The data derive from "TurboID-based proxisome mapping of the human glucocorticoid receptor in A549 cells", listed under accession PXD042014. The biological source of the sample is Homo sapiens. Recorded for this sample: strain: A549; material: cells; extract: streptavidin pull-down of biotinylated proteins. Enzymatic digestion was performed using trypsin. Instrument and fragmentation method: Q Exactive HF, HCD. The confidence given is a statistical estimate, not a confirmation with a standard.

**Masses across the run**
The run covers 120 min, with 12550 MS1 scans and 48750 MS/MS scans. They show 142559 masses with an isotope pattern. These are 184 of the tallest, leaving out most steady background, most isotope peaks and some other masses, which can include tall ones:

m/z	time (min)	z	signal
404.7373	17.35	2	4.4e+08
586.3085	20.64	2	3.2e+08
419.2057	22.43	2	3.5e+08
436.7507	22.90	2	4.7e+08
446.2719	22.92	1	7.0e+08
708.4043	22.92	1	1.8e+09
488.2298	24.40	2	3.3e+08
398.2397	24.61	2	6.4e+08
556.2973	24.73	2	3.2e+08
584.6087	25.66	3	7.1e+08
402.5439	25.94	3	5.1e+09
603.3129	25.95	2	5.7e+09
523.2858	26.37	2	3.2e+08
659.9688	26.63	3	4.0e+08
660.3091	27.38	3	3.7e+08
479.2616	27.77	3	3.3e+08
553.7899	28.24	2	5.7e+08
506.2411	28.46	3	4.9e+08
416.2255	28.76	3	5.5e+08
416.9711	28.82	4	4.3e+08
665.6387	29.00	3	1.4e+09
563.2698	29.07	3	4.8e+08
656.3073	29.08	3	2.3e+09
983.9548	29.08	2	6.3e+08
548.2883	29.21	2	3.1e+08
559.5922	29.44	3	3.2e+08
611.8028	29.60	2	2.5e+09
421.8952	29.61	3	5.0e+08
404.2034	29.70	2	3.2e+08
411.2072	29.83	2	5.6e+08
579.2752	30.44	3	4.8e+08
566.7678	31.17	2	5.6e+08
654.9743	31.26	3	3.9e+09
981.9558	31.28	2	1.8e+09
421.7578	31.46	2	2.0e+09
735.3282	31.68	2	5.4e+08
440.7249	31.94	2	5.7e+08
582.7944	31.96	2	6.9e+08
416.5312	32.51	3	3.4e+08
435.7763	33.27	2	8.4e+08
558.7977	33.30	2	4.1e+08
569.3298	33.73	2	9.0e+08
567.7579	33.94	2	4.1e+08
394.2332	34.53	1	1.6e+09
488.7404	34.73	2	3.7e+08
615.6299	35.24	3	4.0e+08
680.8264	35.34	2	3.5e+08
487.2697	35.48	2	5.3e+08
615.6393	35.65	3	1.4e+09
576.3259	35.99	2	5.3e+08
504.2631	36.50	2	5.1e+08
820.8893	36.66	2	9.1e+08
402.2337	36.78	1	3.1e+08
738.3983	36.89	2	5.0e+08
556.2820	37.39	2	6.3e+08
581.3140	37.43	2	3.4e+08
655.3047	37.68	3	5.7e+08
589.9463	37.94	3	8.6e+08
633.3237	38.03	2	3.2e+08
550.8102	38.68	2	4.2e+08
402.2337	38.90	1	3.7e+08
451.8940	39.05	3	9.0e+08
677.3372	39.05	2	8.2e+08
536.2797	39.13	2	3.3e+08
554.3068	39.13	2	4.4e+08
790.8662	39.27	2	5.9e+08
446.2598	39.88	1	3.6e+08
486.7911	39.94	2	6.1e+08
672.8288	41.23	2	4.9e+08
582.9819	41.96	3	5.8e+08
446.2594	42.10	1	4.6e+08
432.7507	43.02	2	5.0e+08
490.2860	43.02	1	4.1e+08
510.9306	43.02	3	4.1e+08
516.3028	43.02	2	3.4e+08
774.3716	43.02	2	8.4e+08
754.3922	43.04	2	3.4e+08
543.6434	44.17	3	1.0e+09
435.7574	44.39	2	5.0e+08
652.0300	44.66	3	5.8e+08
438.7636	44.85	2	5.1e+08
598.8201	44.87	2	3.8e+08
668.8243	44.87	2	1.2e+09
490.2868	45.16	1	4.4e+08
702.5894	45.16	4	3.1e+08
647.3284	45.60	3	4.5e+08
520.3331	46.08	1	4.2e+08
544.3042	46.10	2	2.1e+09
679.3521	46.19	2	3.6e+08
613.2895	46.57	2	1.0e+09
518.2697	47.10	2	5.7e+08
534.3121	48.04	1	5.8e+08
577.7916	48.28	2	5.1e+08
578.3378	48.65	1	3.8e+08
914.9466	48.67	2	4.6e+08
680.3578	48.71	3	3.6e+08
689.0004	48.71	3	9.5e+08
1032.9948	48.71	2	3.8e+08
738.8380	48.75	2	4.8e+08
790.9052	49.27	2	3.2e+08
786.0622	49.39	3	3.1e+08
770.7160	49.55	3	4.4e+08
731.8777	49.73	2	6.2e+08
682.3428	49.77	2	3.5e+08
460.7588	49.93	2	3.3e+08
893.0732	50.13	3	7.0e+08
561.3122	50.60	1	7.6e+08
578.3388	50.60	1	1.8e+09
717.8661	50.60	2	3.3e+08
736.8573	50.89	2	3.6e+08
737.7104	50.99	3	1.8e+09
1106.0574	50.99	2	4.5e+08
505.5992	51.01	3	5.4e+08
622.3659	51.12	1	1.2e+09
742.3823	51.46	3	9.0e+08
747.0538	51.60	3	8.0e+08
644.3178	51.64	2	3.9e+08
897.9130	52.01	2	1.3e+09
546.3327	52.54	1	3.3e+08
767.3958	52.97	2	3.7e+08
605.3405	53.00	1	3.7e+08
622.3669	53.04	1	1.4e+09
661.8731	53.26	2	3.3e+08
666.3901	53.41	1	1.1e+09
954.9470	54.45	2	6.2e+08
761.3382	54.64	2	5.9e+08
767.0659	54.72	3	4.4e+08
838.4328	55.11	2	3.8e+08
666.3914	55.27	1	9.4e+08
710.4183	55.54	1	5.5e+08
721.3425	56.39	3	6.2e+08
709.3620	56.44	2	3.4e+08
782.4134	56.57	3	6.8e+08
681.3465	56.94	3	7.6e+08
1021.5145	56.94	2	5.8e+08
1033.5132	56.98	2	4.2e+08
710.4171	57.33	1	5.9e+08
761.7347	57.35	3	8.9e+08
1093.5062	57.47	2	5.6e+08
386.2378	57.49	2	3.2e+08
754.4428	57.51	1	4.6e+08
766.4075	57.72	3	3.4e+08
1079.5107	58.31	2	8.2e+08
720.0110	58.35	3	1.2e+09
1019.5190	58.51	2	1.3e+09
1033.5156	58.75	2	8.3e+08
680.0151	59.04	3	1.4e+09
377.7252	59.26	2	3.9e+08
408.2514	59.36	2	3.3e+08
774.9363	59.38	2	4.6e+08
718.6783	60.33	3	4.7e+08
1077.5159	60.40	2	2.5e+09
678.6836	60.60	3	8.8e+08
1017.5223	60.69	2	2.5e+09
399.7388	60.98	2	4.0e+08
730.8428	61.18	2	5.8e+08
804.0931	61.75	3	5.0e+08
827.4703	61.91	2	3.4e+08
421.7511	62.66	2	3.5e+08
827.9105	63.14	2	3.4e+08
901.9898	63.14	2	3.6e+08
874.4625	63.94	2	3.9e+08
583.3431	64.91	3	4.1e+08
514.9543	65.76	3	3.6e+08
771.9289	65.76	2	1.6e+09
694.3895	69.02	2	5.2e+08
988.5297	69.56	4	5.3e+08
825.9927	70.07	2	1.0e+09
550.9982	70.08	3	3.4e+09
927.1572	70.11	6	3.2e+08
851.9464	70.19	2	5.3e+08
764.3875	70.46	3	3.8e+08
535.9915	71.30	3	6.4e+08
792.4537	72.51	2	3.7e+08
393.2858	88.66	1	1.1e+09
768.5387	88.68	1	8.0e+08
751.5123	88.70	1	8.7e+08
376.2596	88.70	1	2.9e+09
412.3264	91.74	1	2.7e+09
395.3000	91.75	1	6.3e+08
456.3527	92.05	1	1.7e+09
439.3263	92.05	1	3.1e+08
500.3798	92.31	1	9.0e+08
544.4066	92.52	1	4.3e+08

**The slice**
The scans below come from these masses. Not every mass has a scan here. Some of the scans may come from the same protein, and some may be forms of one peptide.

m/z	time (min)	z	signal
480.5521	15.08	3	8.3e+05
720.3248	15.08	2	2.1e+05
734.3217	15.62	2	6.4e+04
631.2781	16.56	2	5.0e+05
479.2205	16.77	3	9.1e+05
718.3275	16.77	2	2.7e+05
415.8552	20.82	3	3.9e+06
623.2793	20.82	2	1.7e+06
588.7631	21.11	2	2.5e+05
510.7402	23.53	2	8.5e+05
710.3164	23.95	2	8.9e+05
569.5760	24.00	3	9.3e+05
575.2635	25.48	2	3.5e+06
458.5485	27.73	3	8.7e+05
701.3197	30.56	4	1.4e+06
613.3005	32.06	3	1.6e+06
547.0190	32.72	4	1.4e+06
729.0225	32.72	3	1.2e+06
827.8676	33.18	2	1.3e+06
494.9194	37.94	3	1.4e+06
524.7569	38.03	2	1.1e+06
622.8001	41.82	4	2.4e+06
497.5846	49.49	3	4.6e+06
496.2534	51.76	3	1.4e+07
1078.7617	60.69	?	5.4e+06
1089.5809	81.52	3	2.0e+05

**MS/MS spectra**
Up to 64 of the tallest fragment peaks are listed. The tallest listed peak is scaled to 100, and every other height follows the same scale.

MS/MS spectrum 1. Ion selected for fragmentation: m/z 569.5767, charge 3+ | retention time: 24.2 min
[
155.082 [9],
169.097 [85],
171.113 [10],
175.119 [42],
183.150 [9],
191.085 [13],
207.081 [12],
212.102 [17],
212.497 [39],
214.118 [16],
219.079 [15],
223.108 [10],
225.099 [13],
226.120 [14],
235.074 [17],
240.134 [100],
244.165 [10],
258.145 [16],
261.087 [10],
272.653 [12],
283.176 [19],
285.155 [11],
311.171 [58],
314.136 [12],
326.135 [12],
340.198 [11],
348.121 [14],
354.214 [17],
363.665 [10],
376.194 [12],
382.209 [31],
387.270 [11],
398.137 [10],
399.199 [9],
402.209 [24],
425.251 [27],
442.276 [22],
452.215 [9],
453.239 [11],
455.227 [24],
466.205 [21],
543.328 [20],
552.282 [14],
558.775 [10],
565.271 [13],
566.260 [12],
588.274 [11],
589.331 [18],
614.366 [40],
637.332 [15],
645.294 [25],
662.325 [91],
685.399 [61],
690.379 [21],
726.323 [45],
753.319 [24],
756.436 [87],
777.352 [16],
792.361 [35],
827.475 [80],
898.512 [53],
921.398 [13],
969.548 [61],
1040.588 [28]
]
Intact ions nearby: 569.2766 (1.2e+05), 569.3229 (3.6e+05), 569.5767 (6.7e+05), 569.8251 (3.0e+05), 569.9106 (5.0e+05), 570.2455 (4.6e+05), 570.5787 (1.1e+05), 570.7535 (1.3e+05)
Fragment ions: y1 +R 175.119, y4 +GSM(ox) 466.205, y6 +PY 726.323, y6++ 363.665, b2 +M(ox)S 235.074, b3 +Y 398.137, y4-CH4SO 402.209, y5-CH4SO 565.271, y6-CH4SO 662.325, y7-CH4SO 777.352, a2 207.081
Possible sequences:
1. M(ox)SYEPNKDPYGSM(ox)R, high, 90%

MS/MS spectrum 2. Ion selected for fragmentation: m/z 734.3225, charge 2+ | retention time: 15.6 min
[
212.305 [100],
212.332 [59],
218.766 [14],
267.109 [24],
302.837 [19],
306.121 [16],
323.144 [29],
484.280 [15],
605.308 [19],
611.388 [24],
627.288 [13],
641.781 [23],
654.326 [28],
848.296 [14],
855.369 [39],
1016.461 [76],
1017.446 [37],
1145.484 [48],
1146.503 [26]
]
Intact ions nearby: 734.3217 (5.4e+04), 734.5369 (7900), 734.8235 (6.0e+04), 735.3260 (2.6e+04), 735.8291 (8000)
Fragment ions: y6 654.326, y9 +GSW(diox) 1016.461, y10 +E 1145.484, y11++ +H 641.781, b3 +ANH 323.144, y7-NH3 855.369, b3-NH3 306.121, HE internal 267.109
Possible sequences:
1. ANHEGSW(diox)PSHGTR, low, 40%

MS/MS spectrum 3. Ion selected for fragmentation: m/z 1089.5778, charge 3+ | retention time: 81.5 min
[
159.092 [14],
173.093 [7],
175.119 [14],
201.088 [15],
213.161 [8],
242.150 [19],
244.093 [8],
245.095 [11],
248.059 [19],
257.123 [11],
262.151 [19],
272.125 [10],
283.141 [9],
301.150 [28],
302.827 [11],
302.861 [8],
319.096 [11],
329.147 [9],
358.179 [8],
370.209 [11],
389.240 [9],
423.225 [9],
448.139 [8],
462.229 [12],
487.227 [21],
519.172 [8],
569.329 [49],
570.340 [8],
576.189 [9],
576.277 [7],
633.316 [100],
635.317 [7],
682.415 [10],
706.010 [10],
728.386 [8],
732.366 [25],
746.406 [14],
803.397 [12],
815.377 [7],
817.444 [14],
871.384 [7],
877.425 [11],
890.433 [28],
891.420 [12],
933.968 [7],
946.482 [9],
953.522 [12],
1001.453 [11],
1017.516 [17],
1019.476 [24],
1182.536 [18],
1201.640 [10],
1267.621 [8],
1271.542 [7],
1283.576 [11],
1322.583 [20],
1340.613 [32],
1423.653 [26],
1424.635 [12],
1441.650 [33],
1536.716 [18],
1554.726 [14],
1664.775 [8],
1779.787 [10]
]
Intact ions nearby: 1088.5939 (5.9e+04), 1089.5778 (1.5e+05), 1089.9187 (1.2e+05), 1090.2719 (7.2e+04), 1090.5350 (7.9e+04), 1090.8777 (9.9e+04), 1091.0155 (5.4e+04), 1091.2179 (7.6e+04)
Fragment ions: y3 +LEK 389.240, y5 +PM(ox) 633.316, y6 +L 746.406, y7 +A 817.444, y8 +E 946.482, y9 +A 1017.516, y11 +LA 1201.640, b3 +NSV 301.150, b4 +W 487.227, b12 1271.542, y5-CH4SO 569.329, y6-H2O 728.386, y9-CH4SO 953.522, b3-H2O 283.141, LPM(ox) internal 358.179, LQQ internal 370.209, imm W 159.092
Possible sequences:
1. NSVWTQDGPSAQILQQLVVLAAEALPM(ox)LEK selected as M+1, high, 90%

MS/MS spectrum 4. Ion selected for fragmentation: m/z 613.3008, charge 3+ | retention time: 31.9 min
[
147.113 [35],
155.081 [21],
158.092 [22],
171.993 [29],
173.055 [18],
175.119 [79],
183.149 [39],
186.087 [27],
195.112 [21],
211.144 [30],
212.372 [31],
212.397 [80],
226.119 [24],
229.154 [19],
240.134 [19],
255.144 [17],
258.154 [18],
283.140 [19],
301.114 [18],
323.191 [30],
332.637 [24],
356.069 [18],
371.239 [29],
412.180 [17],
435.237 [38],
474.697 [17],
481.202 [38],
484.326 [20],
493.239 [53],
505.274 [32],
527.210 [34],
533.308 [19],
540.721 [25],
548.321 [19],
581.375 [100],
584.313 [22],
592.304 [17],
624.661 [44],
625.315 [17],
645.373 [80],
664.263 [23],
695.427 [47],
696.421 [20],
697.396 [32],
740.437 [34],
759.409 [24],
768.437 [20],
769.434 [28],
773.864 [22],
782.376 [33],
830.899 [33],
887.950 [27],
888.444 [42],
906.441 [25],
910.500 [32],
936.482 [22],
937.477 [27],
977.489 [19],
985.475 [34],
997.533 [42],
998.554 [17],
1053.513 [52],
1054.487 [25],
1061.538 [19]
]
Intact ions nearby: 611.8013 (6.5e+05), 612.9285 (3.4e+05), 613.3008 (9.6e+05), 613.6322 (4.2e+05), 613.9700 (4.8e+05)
Fragment ions: y1 +R 175.119, y3 +IM(ox) 435.237, y4 +L 548.321, y5 +P 645.373, y5++ 323.191, y6 +N 759.409, y9 +SSQ 1061.538, b2 +LP 211.144, y1-NH3 158.092, y2-CH4SO 258.154, y3-CH4SO 371.239, y4-CH4SO 484.326, y5-CH4SO 581.375, y9-CH4SO 997.533, a2 183.149
Possible sequences:
1. LPGQEDHSSQNPLIM(ox)R, high, 90%

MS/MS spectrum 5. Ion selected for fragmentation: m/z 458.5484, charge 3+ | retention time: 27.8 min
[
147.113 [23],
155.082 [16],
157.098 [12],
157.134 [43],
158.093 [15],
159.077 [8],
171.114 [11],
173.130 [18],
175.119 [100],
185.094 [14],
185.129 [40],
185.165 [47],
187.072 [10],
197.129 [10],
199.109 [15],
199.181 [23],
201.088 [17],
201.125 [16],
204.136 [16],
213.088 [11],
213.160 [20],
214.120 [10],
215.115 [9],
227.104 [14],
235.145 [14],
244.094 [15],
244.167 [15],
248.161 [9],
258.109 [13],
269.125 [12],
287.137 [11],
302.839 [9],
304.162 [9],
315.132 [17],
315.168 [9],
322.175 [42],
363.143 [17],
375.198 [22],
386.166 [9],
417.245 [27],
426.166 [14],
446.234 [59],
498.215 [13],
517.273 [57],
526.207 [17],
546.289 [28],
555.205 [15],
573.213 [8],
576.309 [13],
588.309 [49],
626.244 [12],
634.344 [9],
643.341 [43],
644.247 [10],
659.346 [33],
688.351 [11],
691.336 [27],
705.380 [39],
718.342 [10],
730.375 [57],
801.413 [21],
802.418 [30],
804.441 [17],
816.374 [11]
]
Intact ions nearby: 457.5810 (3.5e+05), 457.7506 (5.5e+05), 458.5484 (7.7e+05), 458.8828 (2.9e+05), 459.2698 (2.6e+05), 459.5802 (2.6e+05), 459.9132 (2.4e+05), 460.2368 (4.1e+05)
Fragment ions: y1 +R 175.119, y2 +E 304.162, y3 +A 375.198, y4 +A 446.234, y5 +A 517.273, y6 +A 588.309, y7 +A 659.346, y8 +A 730.375, y9 +A 801.413, b6 573.213, b7 +A 644.247, y1-NH3 158.093, y2-NH3 287.137, b5-H2O 426.166, b6-H2O 555.205, b7-H2O 626.244, AAA internal 214.120, GGE internal 244.094, EAG internal 258.109, EAGG internal 315.132
Possible sequences:
1. EEAGGEAAAAAAAER, very high, 99%

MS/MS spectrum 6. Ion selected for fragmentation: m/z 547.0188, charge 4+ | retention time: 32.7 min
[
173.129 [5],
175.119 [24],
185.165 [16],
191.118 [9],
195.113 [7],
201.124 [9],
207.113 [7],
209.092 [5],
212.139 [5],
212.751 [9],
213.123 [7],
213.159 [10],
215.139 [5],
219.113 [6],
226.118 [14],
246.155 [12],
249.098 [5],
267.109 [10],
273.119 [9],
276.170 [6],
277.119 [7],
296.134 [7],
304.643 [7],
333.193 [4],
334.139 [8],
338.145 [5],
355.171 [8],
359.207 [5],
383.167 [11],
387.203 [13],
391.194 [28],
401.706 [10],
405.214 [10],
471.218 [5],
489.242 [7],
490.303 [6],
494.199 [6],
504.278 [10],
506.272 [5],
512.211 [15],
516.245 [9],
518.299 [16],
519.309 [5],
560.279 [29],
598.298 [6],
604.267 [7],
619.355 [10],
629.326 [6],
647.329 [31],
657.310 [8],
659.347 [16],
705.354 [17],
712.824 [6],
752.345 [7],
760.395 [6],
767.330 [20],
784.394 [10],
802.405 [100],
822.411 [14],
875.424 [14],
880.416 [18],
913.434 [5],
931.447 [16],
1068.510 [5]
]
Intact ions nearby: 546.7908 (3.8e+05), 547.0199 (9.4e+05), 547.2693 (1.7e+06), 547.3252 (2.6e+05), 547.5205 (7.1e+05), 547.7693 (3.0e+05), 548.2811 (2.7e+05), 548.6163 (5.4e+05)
Fragment ions: y1 +R 175.119, y3 +SE 391.194, y4 +L 504.278, y7 +GGS 705.354, y8 +P 802.405, y8++ 401.706, y9 +E 931.447, y10 +H 1068.510, y13++ +SSA 657.310, b2 +KF 276.170, b3 +E 405.214, b4 +I 518.299, y8-H2O 784.394, y9-H2O 913.434, y14-NH3++ 712.824, b3-H2O 387.203, b5-H2O 629.326, a4 490.303, SL-CO internal 173.129, SL internal 201.124, PQ internal 226.118, HE-H2O internal 249.098, HE internal 267.109, FE internal 277.119, SAH internal 296.134, AHE internal 338.145, SSAH internal 383.167, PQSSA internal 471.218
Possible sequences:
1. KFEIEPQSSAHEPGGSLSER, very high, 99%
Probably co-isolated: FADLSEAANR (2+), giving b2 219.113, b3 334.139, y5 560.279, y7 760.395, y8 875.424

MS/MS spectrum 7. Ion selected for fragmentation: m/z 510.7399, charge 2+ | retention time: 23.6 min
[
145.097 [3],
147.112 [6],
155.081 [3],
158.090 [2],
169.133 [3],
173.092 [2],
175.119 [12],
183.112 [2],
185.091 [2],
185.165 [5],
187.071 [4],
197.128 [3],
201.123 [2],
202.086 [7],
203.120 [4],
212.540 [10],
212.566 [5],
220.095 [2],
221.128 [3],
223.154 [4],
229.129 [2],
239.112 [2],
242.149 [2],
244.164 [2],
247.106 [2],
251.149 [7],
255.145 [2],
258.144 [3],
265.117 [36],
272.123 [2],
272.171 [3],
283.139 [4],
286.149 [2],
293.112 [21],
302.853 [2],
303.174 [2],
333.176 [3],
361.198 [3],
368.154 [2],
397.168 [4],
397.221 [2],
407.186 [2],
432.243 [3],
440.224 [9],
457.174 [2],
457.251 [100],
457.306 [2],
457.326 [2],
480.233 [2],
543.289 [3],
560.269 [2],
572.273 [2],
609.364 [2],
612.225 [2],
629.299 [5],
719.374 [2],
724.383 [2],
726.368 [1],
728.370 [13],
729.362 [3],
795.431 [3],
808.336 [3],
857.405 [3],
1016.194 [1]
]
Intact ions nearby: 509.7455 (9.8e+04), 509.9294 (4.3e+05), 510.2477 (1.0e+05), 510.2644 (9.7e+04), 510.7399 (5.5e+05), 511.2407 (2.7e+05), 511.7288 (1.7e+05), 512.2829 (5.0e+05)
Fragment ions: y1 +R 175.119, y2 +Q 303.174, y4 +PG 457.251, y4++ 229.129, y5 +D 572.273, y6 +G 629.299, y7 +V 728.370, y8 +E 857.405, b2 +YE 293.112, y1-NH3 158.090, y2-NH3 286.149, y4-NH3 440.224, a2 265.117, PG internal 155.081, VGD internal 272.123, PGQ internal 283.139
Possible sequences:
1. YEVGDPGQR, very high, 99%

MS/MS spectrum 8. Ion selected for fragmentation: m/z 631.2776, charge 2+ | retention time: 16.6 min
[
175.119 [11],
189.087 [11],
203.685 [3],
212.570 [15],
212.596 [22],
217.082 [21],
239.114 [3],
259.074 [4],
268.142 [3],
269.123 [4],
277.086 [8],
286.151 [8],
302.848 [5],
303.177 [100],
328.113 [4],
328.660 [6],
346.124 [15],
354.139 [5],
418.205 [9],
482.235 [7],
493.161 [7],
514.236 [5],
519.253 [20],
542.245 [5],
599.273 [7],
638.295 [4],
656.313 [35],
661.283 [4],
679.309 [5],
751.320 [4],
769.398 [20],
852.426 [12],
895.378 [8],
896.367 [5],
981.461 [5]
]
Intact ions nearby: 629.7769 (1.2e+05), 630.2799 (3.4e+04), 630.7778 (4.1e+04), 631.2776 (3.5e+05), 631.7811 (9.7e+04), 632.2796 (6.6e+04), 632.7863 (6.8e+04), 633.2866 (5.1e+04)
Fragment ions: y1 +R 175.119, y2 +Q 303.177, y3 +D 418.205, y4 +T 519.253, y5 +H 656.313, y5++ 328.660, y6 +L 769.398, b2 +TD 217.082, b3 +E 346.124, b4 +M(ox) 493.161, y2-NH3 286.151, y5-H2O 638.295, y8-H2O++ 514.236, b3-H2O 328.113, b5-CH4SO 542.245, b6-CH4SO 679.309, b8-CH4SO 895.378, a2 189.087, HT internal 239.114, EM(ox)-H2O internal 259.074, EM(ox) internal 277.086, HTD internal 354.139
Possible sequences:
1. TDEM(ox)LHTDQR, very high, 99%

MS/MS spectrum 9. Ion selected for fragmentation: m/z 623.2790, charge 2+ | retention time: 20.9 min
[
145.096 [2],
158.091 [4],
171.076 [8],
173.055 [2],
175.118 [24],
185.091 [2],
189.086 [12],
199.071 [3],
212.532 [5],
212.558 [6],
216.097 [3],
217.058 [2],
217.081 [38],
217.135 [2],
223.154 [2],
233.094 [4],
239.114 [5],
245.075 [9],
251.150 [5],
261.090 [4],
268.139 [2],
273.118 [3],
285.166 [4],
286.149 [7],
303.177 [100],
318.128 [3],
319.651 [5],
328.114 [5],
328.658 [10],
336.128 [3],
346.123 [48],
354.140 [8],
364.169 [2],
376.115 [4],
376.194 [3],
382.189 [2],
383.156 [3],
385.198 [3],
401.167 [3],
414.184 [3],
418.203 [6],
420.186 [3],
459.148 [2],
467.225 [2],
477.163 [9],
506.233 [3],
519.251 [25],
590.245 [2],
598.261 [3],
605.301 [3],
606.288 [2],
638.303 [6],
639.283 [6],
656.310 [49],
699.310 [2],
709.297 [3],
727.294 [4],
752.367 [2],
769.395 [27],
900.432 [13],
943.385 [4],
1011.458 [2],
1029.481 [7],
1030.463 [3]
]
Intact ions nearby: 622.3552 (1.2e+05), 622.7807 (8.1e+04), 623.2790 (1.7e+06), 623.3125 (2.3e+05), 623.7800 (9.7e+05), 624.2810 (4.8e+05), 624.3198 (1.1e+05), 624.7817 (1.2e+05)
Relative to scan 8, the neutral mass is about 16.00 Da lighter. Shared peaks include that scan's b3, y1, y2, y3, y4, y5, y5++ and y6. Moved by the same mass: that scan's b4 to 477.163.
Fragment ions: y1 +R 175.118, y2 +Q 303.177, y3 +D 418.203, y4 +T 519.251, y5 +H 656.310, y5++ 328.658, y6 +L 769.395, y6++ 385.198, y7 +M 900.432, y8 +E 1029.481, b2 +TD 217.081, b3 +E 346.123, b4 +M 477.163, b5 +L 590.245, b8 +HTD 943.385, y1-NH3 158.091, y2-H2O 285.166, y2-NH3 286.149, y5-H2O 638.303, y5-NH3 639.283, y5-H2O++ 319.651, y6-NH3 752.367, y6-H2O++ 376.194, y8-H2O 1011.458, y8-H2O++ 506.233, b2-H2O 199.071, b3-H2O 328.114, b6-H2O 709.297, a2 189.086, a3 318.128, LH-CO internal 223.154, EM-CO internal 233.094, HT internal 239.114, DE internal 245.075, LH internal 251.150, EM internal 261.090, HTD-H2O internal 336.128, HTD internal 354.140, DEM internal 376.115, MLH internal 382.189, LHTD internal 467.225
Possible sequences:
1. TDEMLHTDQR, very high, 99%

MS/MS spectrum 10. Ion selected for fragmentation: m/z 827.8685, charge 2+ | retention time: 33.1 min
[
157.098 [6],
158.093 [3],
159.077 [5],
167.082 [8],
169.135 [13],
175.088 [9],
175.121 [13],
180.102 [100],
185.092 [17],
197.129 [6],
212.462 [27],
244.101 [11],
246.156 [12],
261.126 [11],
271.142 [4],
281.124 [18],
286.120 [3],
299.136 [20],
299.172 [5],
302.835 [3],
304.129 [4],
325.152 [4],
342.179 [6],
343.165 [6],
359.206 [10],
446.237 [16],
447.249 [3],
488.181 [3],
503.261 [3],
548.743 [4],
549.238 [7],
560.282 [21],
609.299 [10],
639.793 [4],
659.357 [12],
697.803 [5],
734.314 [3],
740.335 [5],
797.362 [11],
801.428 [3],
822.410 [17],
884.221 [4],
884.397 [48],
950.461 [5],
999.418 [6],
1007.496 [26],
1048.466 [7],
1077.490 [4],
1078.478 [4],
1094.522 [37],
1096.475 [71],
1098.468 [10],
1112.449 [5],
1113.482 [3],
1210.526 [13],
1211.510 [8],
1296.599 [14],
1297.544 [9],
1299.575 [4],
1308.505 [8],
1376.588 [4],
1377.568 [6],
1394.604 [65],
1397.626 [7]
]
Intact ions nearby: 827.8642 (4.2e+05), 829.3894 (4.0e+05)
Fragment ions: y1 +R 175.121, y3 +PS 359.206, y4 +S 446.237, y5 +Y 609.299, y6 +M 740.335, y7 +G 797.362, y8 +S 884.397, y9 +D 999.418, y10 +P 1096.475, y10++ 548.743, y11 +N 1210.526, y12 +S 1297.544, y13 +P 1394.604, y13++ 697.803, b2 +LM(ox) 261.126, y1-NH3 158.093, y3-NH3 342.179, y10-H2O 1078.478, y13-H2O 1376.588, y13-NH3 1377.568, b2-CH4SO 197.129, PSN-H2O internal 281.124, PSN internal 299.136, PDSGM internal 488.181
Possible sequences:
1. LM(ox)PSNPDSGMYSPSR, high, 90%

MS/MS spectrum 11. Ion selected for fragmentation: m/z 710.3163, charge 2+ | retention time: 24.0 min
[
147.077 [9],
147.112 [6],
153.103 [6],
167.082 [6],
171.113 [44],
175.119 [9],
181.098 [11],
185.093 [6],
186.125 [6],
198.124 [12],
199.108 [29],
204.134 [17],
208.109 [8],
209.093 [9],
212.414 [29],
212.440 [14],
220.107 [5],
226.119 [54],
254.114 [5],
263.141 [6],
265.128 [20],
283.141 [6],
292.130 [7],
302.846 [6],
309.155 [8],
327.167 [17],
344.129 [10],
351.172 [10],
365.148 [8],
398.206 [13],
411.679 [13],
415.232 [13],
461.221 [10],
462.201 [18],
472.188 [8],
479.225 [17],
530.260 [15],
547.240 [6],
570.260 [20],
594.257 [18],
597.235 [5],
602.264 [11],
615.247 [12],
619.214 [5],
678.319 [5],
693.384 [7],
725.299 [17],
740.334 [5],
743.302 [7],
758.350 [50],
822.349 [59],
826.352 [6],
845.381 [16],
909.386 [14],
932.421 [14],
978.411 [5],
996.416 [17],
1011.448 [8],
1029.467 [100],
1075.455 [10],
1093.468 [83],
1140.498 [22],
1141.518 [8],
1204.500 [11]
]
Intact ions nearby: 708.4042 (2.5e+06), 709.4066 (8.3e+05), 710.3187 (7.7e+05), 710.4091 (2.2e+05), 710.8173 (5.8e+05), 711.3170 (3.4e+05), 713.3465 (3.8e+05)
Fragment ions: y1 +K 147.112, y2 +G 204.134, y3 +M(ox) 351.172, y4 +Q 479.225, y5 +D 594.257, y6 +M 725.299, y7 +P 822.349, y7++ 411.679, y8 +S 909.386, y9 +S 996.416, y10 +P 1093.468, y10++ 547.240, b2 +TP 199.108, b3 +Q 327.167, y2-H2O 186.125, y4-CH4SO 415.232, y4-H2O 461.221, y4-NH3 462.201, y5-CH4SO 530.260, y7-CH4SO 758.350, y8-CH4SO 845.381, y9-CH4SO 932.421, y9-H2O 978.411, y10-CH4SO 1029.467, y10-H2O 1075.455, y11-NH3 1204.500, y11-H2O++ 602.264, b2-H2O 181.098, b3-H2O 309.155, b7-NH3 678.319, a2 171.113, PS-H2O internal 167.082, PS internal 185.093, PQ-CO internal 198.124, PQ internal 226.119, PMD internal 344.129, PMDQ internal 472.188, PSSPMD internal 615.247
Possible sequences:
1. TPQPSSPMDQM(ox)GK, very high, 99%

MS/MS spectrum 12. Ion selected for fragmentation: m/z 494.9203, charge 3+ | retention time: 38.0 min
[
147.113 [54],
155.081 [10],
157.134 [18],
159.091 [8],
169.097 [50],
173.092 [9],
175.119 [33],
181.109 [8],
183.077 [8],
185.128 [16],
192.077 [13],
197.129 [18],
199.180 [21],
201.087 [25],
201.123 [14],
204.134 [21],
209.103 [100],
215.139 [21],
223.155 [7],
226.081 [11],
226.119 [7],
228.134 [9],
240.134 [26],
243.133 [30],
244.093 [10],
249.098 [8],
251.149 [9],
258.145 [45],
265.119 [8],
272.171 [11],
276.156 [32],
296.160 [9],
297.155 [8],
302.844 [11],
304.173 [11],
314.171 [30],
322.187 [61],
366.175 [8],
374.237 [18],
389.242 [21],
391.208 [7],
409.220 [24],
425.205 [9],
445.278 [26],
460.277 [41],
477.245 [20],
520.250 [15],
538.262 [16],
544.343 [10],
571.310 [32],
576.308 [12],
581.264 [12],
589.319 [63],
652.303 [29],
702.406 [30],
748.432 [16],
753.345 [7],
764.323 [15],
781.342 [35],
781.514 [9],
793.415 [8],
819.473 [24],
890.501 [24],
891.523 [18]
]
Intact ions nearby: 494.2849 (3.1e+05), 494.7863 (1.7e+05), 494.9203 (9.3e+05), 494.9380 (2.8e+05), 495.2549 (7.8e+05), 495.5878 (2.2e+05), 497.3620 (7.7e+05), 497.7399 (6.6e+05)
Fragment ions: y1 +K 147.113, y2 +E 276.156, y3 +L 389.242, y4 +A 460.277, y5 +E 589.319, y6 +L 702.406, b2 +AH 209.103, b3 +L 322.187, b4 +S 409.220, b5 +E 538.262, b6 +N 652.303, b7 +E 781.342, y2-H2O 258.145, y5-H2O 571.310, b3-H2O 304.173, b4-H2O 391.208, b5-H2O 520.250, b7-NH3 764.323, a2 181.109, AL-CO internal 157.134, EA-CO internal 173.092, EA-H2O internal 183.077, AL internal 185.128, EA internal 201.087, LS internal 201.123, EL-CO internal 215.139, HL-CO internal 223.155, EN-H2O internal 226.081, EL internal 243.133, EN internal 244.093, HL internal 251.149, LEA-H2O internal 296.160, LEA internal 314.171
Possible sequences:
1. AHLSENELEALEK, very high, 99%

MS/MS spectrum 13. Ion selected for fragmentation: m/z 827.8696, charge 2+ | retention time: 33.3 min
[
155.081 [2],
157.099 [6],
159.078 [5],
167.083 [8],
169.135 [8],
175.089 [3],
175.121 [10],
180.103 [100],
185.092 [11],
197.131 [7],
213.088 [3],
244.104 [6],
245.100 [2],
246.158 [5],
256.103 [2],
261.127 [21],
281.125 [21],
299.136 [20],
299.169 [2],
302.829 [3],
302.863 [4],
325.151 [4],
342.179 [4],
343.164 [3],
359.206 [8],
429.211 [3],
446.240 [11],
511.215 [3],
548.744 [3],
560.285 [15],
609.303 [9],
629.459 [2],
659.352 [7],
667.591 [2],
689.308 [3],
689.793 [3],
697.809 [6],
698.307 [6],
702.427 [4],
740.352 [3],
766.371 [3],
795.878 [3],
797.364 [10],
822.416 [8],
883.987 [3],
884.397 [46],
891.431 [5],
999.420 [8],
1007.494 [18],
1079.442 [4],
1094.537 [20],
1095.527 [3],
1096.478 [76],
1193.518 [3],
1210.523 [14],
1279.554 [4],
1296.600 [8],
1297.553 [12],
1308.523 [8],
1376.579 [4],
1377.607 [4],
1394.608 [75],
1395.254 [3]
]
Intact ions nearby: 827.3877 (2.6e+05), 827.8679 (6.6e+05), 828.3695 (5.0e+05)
The same precursor as scan 10 and at about the same time. The peaks in common include that scan's y8, y9, y10, y10++, y11, y12, y13 and y13++.
Fragment ions: y1 +R 175.121, y3 +PS 359.206, y4 +S 446.240, y5 +Y 609.303, y6 +M 740.352, y7 +G 797.364, y8 +S 884.397, y9 +D 999.420, y10 +P 1096.478, y10++ 548.744, y11 +N 1210.523, y12 +S 1297.553, y13 +P 1394.608, y13++ 697.809, b2 +LM(ox) 261.127, y3-NH3 342.179, y4-NH3 429.211, y10-NH3 1079.442, y12-H2O 1279.554, b2-CH4SO 197.131, PS-CO internal 157.099, PS-H2O internal 167.083, PS internal 185.092, PD internal 213.088, PSN-H2O internal 281.125, PSN internal 299.136, PSNPD internal 511.215, y13++ 13C 698.307
Possible sequences:
1. LM(ox)PSNPDSGMYSPSR, high, 90%

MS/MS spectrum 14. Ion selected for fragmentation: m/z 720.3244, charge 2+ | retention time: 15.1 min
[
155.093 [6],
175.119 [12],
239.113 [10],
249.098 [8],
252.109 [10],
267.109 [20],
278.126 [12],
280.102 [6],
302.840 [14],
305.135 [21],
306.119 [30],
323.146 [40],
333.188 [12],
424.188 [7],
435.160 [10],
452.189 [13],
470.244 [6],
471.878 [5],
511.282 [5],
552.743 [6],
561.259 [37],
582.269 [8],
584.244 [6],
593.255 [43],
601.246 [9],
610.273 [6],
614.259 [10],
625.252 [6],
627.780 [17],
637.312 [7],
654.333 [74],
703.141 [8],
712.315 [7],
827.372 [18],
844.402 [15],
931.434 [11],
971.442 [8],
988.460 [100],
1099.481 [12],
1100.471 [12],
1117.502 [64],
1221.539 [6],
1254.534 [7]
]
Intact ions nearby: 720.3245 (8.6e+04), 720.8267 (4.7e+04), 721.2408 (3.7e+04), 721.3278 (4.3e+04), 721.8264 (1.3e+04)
Fragment ions: y1 +R 175.119, y3 +GT 333.188, y4 +H 470.244, y6 +PS 654.333, y7 +W(kyn) 844.402, y8 +S 931.434, y9 +G 988.460, y10 +E 1117.502, y11++ +H 627.780, b3 +ANH 323.146, b4 +E 452.189, y7-NH3 827.372, y9-NH3 971.442, y10-H2O 1099.481, y10-NH3 1100.471, b3-H2O 305.135, b3-NH3 306.119, b4-NH3 435.160, HE-CO internal 239.113, HE-H2O internal 249.098, NH internal 252.109, HE internal 267.109
Possible sequences:
1. ANHEGSW(kyn)PSHGTR, high, 90%

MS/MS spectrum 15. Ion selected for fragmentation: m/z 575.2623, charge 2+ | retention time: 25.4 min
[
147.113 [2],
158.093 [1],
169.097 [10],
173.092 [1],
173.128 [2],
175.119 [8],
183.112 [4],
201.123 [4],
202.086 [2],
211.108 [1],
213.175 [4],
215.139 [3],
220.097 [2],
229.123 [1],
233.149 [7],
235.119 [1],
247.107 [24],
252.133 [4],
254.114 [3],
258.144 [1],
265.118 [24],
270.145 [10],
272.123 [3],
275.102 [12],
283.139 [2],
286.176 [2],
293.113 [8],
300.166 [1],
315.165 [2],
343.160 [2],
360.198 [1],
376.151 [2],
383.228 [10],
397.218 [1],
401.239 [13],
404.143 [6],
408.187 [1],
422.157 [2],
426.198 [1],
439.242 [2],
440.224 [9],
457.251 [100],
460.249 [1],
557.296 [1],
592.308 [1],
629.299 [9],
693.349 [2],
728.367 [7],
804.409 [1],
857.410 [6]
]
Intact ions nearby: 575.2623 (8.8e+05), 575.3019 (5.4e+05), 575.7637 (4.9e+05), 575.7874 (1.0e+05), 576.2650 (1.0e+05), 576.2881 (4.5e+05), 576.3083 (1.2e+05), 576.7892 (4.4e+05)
Relative to scan 7, this peptide measures about 129.04 Da heavier. Shared peaks include scan 7's y1, y4, y6, y7 and y8. Shifted by that mass: scan 7's b2 to 422.157 (b3 here).
Fragment ions: y1 +R 175.119, y3 +GQ 360.198, y4 +P 457.251, y6 +GD 629.299, y7 +V 728.367, y8 +E 857.410, b2 +EY 293.113, b3 +E 422.157, y1-NH3 158.093, y4-H2O 439.242, y4-NH3 440.224, b2-H2O 275.102, b3-H2O 404.143, a2 265.118, VGD internal 272.123, PGQ internal 283.139
Possible sequences:
1. EYEVGDPGQR, very high, 99%

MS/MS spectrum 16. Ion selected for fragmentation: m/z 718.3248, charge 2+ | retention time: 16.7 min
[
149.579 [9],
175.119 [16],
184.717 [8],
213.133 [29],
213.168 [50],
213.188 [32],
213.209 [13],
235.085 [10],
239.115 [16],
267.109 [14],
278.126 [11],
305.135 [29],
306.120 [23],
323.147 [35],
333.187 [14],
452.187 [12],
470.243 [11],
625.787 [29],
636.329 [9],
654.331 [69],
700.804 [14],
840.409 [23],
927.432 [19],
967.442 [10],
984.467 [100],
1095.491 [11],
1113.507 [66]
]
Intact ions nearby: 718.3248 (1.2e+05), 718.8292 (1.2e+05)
Relative to scan 14, this peptide measures about 4.00 Da lighter. Shared peaks include that scan's b3, b4, y1, y3, y4 and y6. Moved by the same mass, divided by the ion's charge: that scan's y7 to 840.409, y8 to 927.432, y9 to 984.467, y10 to 1113.507, y11++ to 625.787.
Fragment ions: y1 +R 175.119, y3 +GT 333.187, y4 +H 470.243, y6 +PS 654.331, y7 +W 840.409, y8 +S 927.432, y9 +G 984.467, y10 +E 1113.507, y11++ +H 625.787, b3 +ANH 323.147, b4 +E 452.187, y6-H2O 636.329, y9-NH3 967.442, y10-H2O 1095.491, b3-H2O 305.135, b3-NH3 306.120, HE-CO internal 239.115, HE internal 267.109
Possible sequences:
1. ANHEGSWPSHGTR, very high, 99%

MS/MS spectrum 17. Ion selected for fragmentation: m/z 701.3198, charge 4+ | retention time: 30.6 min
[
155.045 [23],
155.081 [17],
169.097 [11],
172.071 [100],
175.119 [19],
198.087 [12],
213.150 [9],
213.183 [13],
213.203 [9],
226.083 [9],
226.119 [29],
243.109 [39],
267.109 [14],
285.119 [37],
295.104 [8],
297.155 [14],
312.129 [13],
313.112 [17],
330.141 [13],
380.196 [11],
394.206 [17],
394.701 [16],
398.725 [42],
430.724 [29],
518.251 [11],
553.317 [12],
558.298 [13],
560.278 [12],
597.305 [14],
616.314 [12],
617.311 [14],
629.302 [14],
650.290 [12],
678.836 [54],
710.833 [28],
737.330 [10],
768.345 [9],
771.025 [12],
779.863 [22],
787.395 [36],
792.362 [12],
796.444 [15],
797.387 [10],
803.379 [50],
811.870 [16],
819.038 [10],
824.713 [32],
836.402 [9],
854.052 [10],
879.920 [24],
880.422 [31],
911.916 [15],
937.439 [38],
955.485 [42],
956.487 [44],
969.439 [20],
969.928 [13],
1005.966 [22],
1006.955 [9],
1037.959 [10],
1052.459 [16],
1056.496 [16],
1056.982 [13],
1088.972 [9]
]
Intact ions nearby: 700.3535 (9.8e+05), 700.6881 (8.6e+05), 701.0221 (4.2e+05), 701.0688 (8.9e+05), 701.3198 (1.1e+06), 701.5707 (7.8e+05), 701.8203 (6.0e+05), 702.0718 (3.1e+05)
Fragment ions: y1 +R 175.119, y5 617.311, y7++ +SR 430.724, y11++ 629.302, y12++ +Y 710.833, y13++ +D 768.345, y14++ +S 811.870, y16++ +SL 911.916, y17++ +D 969.439, y18++ +H 1037.959, y22+++ 792.362, y23+++ +P 824.713, b2 +GN 172.071, b3 +A 243.109, b4 +S 330.141, y7-CH4SO 796.444, y7-CH4SO++ 398.725, y11-CH4SO++ 597.305, y12-CH4SO++ 678.836, y14-CH4SO++ 779.863, y16-CH4SO++ 879.920, y17-CH4SO++ 937.439, y18-CH4SO++ 1005.966, b2-NH3 155.045, b3-NH3 226.083, b4-H2O 312.129, b4-NH3 313.112, PGA internal 226.119, PGAA internal 297.155, y16-CH4SO++ 13C 880.422
Possible sequences:
1. GNASPGAATHDSLSDYGPQDSRPTPM(ox)R selected as M+1, very high, 98%

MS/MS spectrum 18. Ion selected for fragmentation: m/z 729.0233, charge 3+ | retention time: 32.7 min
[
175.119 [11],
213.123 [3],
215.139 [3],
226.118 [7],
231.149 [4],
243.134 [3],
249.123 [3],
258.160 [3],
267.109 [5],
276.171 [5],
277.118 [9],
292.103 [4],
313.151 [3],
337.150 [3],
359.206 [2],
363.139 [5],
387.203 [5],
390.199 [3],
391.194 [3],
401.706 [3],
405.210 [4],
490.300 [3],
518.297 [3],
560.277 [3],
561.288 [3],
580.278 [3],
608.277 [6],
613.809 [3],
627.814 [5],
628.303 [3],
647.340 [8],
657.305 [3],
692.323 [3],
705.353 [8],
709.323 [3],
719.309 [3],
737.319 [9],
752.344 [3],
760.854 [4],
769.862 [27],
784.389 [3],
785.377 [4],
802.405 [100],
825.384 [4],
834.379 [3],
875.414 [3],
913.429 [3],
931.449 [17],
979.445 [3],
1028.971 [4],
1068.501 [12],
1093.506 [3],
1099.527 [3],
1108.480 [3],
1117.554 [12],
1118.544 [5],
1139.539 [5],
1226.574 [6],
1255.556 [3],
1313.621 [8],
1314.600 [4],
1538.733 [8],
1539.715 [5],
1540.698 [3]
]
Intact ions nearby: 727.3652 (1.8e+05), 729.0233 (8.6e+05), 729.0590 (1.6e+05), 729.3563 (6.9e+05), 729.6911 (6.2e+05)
Same neutral mass as scan 6, at another charge and at about the same time. Recurring here: that scan's y1, y3, y7, y8, y8++, y9, y10 and y13++.
Fragment ions: y1 +R 175.119, y3 +SE 391.194, y7 705.353, y8 +P 802.405, y8++ 401.706, y9 +E 931.449, y10 +H 1068.501, y11 +A 1139.539, y12 +S 1226.574, y13 +S 1313.621, y13++ 657.305, y15 +PQ 1538.733, y15++ 769.862, y16++ +E 834.379, y19++ +FEI 1028.971, b2 +KF 276.171, b3 +E 405.210, b4 +I 518.297, b5 +E 647.340, b10 1117.554, b11++ +H 627.814, b12++ +E 692.323, y8-H2O 784.389, y8-NH3 785.377, y9-H2O 913.429, y16-H2O++ 825.384, b2-H2O 258.160, b3-H2O 387.203, b10-H2O 1099.527, b14-NH3++ 760.854, a4 490.300, EI-CO internal 215.139, PQ internal 226.118, EI internal 243.134, FE-CO internal 249.123, HE internal 267.109, FE internal 277.118, PQS internal 313.151, FEI internal 390.199, PQSSAH internal 608.277
Possible sequences:
1. KFEIEPQSSAHEPGGSLSER, very high, 99%

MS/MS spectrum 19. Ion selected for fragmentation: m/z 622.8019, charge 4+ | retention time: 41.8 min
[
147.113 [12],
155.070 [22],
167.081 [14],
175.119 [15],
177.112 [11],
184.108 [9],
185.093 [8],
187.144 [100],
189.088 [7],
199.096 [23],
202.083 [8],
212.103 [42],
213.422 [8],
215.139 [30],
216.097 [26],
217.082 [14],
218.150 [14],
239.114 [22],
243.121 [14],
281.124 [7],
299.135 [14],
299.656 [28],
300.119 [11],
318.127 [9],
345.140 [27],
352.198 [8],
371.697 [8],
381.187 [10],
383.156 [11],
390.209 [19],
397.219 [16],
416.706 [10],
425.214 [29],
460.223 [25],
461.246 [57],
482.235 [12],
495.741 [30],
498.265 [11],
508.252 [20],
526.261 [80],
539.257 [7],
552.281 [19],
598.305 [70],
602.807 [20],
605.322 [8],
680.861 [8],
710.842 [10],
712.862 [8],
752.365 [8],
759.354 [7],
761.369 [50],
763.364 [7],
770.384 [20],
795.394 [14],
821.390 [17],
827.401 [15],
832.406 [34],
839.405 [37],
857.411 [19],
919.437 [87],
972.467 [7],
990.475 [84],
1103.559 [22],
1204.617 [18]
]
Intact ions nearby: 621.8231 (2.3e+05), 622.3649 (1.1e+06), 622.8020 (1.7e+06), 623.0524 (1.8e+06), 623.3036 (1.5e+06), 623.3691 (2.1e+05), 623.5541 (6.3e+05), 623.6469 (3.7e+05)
Fragment ions: y1 +R 175.119, y3 +NT 390.209, y4 +A 461.246, y5 +H 598.305, y5++ 299.656, y6 +Y 761.369, y6++ 381.187, y7 +A 832.406, y7++ 416.706, y8 +S 919.437, y8++ 460.223, y9 +A 990.475, y9++ 495.741, y10 +L 1103.559, y10++ 552.281, y11++ +T 602.807, y13++ +SE 710.842, b4 425.214, b5 +T 526.261, b7 +PF 770.384, b8 +S 857.411, y9-H2O 972.467, y14-NH3++ 759.354, b5-H2O 508.252, b7-H2O 752.365, b8-H2O 839.405, a4 397.219, a5 498.265, SP-H2O internal 167.081, PN-CO internal 184.108, SP internal 185.093, TL-CO internal 187.144, SE-CO internal 189.088, NS internal 202.083, PN internal 212.103, TL internal 215.139, NT internal 216.097, SE internal 217.082, HT internal 239.114, SPN-H2O internal 281.124, SPN internal 299.135, SET-H2O internal 300.119, SET internal 318.127, LHT internal 352.198
Possible sequences:
1. SSLHTPFSPNSETLASAYHANTR, very high, 99%

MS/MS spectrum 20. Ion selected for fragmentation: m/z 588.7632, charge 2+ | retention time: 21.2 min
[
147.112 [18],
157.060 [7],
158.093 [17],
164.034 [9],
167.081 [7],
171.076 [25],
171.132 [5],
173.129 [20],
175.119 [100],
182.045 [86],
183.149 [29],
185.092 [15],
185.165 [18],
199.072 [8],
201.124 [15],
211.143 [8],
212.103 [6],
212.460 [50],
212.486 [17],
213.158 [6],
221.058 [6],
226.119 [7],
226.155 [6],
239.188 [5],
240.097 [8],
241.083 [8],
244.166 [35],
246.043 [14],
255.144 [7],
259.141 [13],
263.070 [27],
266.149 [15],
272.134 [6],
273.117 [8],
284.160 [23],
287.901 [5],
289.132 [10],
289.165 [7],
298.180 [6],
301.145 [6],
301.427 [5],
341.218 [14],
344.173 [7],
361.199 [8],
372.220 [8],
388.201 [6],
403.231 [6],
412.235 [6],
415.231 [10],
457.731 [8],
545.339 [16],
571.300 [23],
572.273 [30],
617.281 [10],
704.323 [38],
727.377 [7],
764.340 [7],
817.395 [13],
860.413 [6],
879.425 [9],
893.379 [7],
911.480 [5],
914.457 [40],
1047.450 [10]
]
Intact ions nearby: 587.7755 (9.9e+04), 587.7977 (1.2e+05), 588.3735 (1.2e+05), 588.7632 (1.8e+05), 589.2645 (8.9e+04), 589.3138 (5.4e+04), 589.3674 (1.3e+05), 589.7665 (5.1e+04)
Fragment ions: y1 +K 147.112, y2 +P 244.166, y4 +GN 415.231, y6 +SD 617.281, y7 +S 704.323, y8 +L 817.395, y9 +P 914.457, y9++ 457.731, b2 +DM(ox) 263.070, y2-H2O 226.155, b2-CH4SO 199.072
Possible sequences:
1. DM(ox)PLSSDGNPK, very high, 99%

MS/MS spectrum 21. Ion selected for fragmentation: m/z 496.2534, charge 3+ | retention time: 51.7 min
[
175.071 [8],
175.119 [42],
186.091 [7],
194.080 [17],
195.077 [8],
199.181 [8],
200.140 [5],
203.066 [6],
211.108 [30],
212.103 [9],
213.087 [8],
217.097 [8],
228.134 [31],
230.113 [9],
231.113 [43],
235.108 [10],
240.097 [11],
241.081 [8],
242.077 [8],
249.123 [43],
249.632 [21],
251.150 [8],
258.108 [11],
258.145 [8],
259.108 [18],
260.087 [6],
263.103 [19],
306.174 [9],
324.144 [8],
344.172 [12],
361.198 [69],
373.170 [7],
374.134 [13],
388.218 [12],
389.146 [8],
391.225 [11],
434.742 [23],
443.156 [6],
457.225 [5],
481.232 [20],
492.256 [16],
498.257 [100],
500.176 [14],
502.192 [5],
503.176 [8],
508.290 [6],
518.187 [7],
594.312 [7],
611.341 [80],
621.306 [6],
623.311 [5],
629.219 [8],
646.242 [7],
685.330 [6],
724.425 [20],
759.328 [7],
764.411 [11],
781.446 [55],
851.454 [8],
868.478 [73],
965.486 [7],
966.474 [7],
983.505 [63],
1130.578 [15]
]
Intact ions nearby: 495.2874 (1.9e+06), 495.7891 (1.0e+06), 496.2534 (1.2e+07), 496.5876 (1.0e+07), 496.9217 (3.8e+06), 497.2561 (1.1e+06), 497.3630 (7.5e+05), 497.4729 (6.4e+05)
Fragment ions: y1 +R 175.119, y2 +W 361.198, y3 +H 498.257, y3++ 249.632, y4 +L 611.341, y4++ 306.174, y5 +L 724.425, y6 +G 781.446, y6++ 391.225, y7 +S 868.478, y7++ 434.742, y8 +D 983.505, y8++ 492.256, y9 +F 1130.578, b2 +VQ 228.134, y2-NH3 344.172, y3-NH3 481.232, y4-NH3 594.312, y7-NH3 851.454, y8-H2O 965.486, y8-NH3 966.474, y10-H2O++ 621.306, y11-H2O++ 685.330, b2-NH3 211.108, a2 200.140, DS-CO internal 175.071, DS internal 203.066, QE-CO internal 230.113, FD-CO internal 235.108, QE-H2O internal 240.097, DSG-H2O internal 242.077, LH internal 251.150, QE internal 258.108, SGL internal 258.145, DSG internal 260.087, FD internal 263.103, HW internal 324.144, DSGL internal 373.170
Possible sequences:
1. VQEFDSGLLHWR, very high, 99%

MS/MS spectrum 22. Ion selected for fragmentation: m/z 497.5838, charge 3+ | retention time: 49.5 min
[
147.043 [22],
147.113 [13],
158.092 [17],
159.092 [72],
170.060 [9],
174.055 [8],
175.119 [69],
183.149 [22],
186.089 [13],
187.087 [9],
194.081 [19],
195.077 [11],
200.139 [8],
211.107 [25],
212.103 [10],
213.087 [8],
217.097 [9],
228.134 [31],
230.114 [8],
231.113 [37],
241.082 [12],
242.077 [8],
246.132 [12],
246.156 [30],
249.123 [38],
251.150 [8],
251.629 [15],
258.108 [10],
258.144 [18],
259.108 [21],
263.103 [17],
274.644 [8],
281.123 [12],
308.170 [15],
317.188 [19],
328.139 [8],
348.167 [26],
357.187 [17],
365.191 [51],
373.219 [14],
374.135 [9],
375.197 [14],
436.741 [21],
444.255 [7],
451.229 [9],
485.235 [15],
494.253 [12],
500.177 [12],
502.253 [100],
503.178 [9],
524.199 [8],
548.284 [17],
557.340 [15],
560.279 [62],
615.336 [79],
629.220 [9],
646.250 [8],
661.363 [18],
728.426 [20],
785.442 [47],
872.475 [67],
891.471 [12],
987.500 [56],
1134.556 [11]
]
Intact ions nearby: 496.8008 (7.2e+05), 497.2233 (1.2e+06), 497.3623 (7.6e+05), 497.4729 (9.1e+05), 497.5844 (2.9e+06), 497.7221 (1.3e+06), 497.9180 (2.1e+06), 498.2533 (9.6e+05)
Against scan 21, this peptide measures about 3.99 Da heavier. The peaks in common include that scan's b2 and y1. Shifted by that mass, divided by the ion's charge: that scan's y2 to 365.191, y3 to 502.253, y3++ to 251.629, y4 to 615.336, y4++ to 308.170.
Fragment ions: y1 +R 175.119, y2 +W(kyn) 365.191, y3 +H 502.253, y3++ 251.629, y4 +L 615.336, y4++ 308.170, y5 +L 728.426, y6 +G 785.442, y7 +S 872.475, y7++ 436.741, y8 +D 987.500, y8++ 494.253, y9 +F 1134.556, b2 +VQ 228.134, y1-NH3 158.092, y2-NH3 348.167, b2-NH3 211.107, a2 200.139, QE-CO internal 230.114, LH internal 251.150, QE internal 258.108, SGL internal 258.144, FD internal 263.103, HW(kyn) internal 328.139, imm W 159.092
Possible sequences:
1. VQEFDSGLLHW(kyn)R, high, 90%

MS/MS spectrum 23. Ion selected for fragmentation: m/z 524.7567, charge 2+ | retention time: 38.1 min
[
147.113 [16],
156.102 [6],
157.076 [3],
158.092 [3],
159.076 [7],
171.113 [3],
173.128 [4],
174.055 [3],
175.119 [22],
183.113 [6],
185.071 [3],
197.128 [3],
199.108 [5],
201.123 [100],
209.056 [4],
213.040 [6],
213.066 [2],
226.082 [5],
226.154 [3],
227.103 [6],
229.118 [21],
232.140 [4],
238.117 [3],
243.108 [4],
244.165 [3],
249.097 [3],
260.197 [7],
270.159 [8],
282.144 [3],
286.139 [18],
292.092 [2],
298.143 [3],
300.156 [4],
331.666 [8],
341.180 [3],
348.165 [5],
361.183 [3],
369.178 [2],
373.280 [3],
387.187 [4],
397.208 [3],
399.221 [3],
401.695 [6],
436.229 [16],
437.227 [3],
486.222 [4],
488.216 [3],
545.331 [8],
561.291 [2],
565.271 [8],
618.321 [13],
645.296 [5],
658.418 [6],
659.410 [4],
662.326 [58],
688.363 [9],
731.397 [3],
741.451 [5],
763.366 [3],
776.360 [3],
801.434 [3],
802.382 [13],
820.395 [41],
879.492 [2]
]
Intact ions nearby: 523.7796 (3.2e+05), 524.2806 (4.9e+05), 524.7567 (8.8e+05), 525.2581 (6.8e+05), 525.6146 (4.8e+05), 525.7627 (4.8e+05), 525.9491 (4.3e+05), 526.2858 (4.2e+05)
Fragment ions: y1 +R 175.119, y3 +AW(kyn) 436.229, y4 +E 565.271, y5 +P 662.326, y5++ 331.666, y6 +T 763.366, y7 +G 820.395, b2 +DI 229.118, b3 +G 286.139, b4 +T 387.187, y1-NH3 158.092, y2-NH3 348.165, y5-NH3 645.296, y7-H2O 802.382, y7-H2O++ 401.695, b4-H2O 369.178, a2 201.123, GT internal 159.076, IG internal 171.113, TP internal 199.108, PE internal 227.103, PEAW(kyn) internal 488.216
Possible sequences:
1. DIGTPEAW(kyn)R, high, 90%

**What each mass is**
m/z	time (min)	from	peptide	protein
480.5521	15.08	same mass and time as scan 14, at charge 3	ANHEGSW(kyn)PSHGTR	ARID1A
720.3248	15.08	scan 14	ANHEGSW(kyn)PSHGTR	ARID1A
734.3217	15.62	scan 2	ANHEGSW(diox)PSHGTR (only a guess)	ARID1A, if the peptide is right
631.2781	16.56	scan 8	TDEM(ox)LHTDQR	ARID1A
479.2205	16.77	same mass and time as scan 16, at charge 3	ANHEGSWPSHGTR	ARID1A
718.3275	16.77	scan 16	ANHEGSWPSHGTR	ARID1A
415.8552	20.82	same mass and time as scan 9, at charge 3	TDEMLHTDQR	ARID1A
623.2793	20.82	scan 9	TDEMLHTDQR	ARID1A
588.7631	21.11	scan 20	DM(ox)PLSSDGNPK	TCF20
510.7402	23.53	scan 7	YEVGDPGQR	ARID1A
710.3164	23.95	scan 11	TPQPSSPMDQM(ox)GK	ARID1A
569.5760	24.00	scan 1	M(ox)SYEPNKDPYGSM(ox)R	ARID1A
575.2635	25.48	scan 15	EYEVGDPGQR	ARID1A
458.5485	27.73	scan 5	EEAGGEAAAAAAAER	ARID1A
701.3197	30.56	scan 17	GNASPGAATHDSLSDYGPQDSRPTPM(ox)R selected as M+1	TCF20
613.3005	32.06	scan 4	LPGQEDHSSQNPLIM(ox)R	TCF20
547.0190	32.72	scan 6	KFEIEPQSSAHEPGGSLSER	TCF20
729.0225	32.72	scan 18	KFEIEPQSSAHEPGGSLSER	TCF20
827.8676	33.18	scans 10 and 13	LM(ox)PSNPDSGMYSPSR	ARID1A
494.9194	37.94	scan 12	AHLSENELEALEK	RBM10
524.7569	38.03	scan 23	DIGTPEAW(kyn)R	ARID1A
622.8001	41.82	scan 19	SSLHTPFSPNSETLASAYHANTR	TCF20
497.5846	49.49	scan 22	VQEFDSGLLHW(kyn)R	ARID1A
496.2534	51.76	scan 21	VQEFDSGLLHWR	ARID1A
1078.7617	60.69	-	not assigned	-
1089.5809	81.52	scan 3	NSVWTQDGPSAQILQQLVVLAAEALPM(ox)LEK selected as M+1	NOL6

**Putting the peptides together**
- Scans 1, 5, 7, 8, 9, 10, 11, 13, 14, 15, 16, 21, 22 and 23: 10 peptides of AT-rich interactive domain-containing protein 1A (ARID1A, O14497). These scans cover residues 33-47, 377-389, 1224-1237, 1309-1323, 1529-1551, 1663-1671, 1733-1742 and 1834-1845 of its 2285 residues. Scan 2 may belong here too.
- Scans 4, 6, 17, 18, 19 and 20: 5 peptides of Transcription factor 20 (TCF20, Q9UGU0). These scans cover residues 588-598, 844-863, 963-989, 1046-1068 and 1239-1254 of its 1960 residues.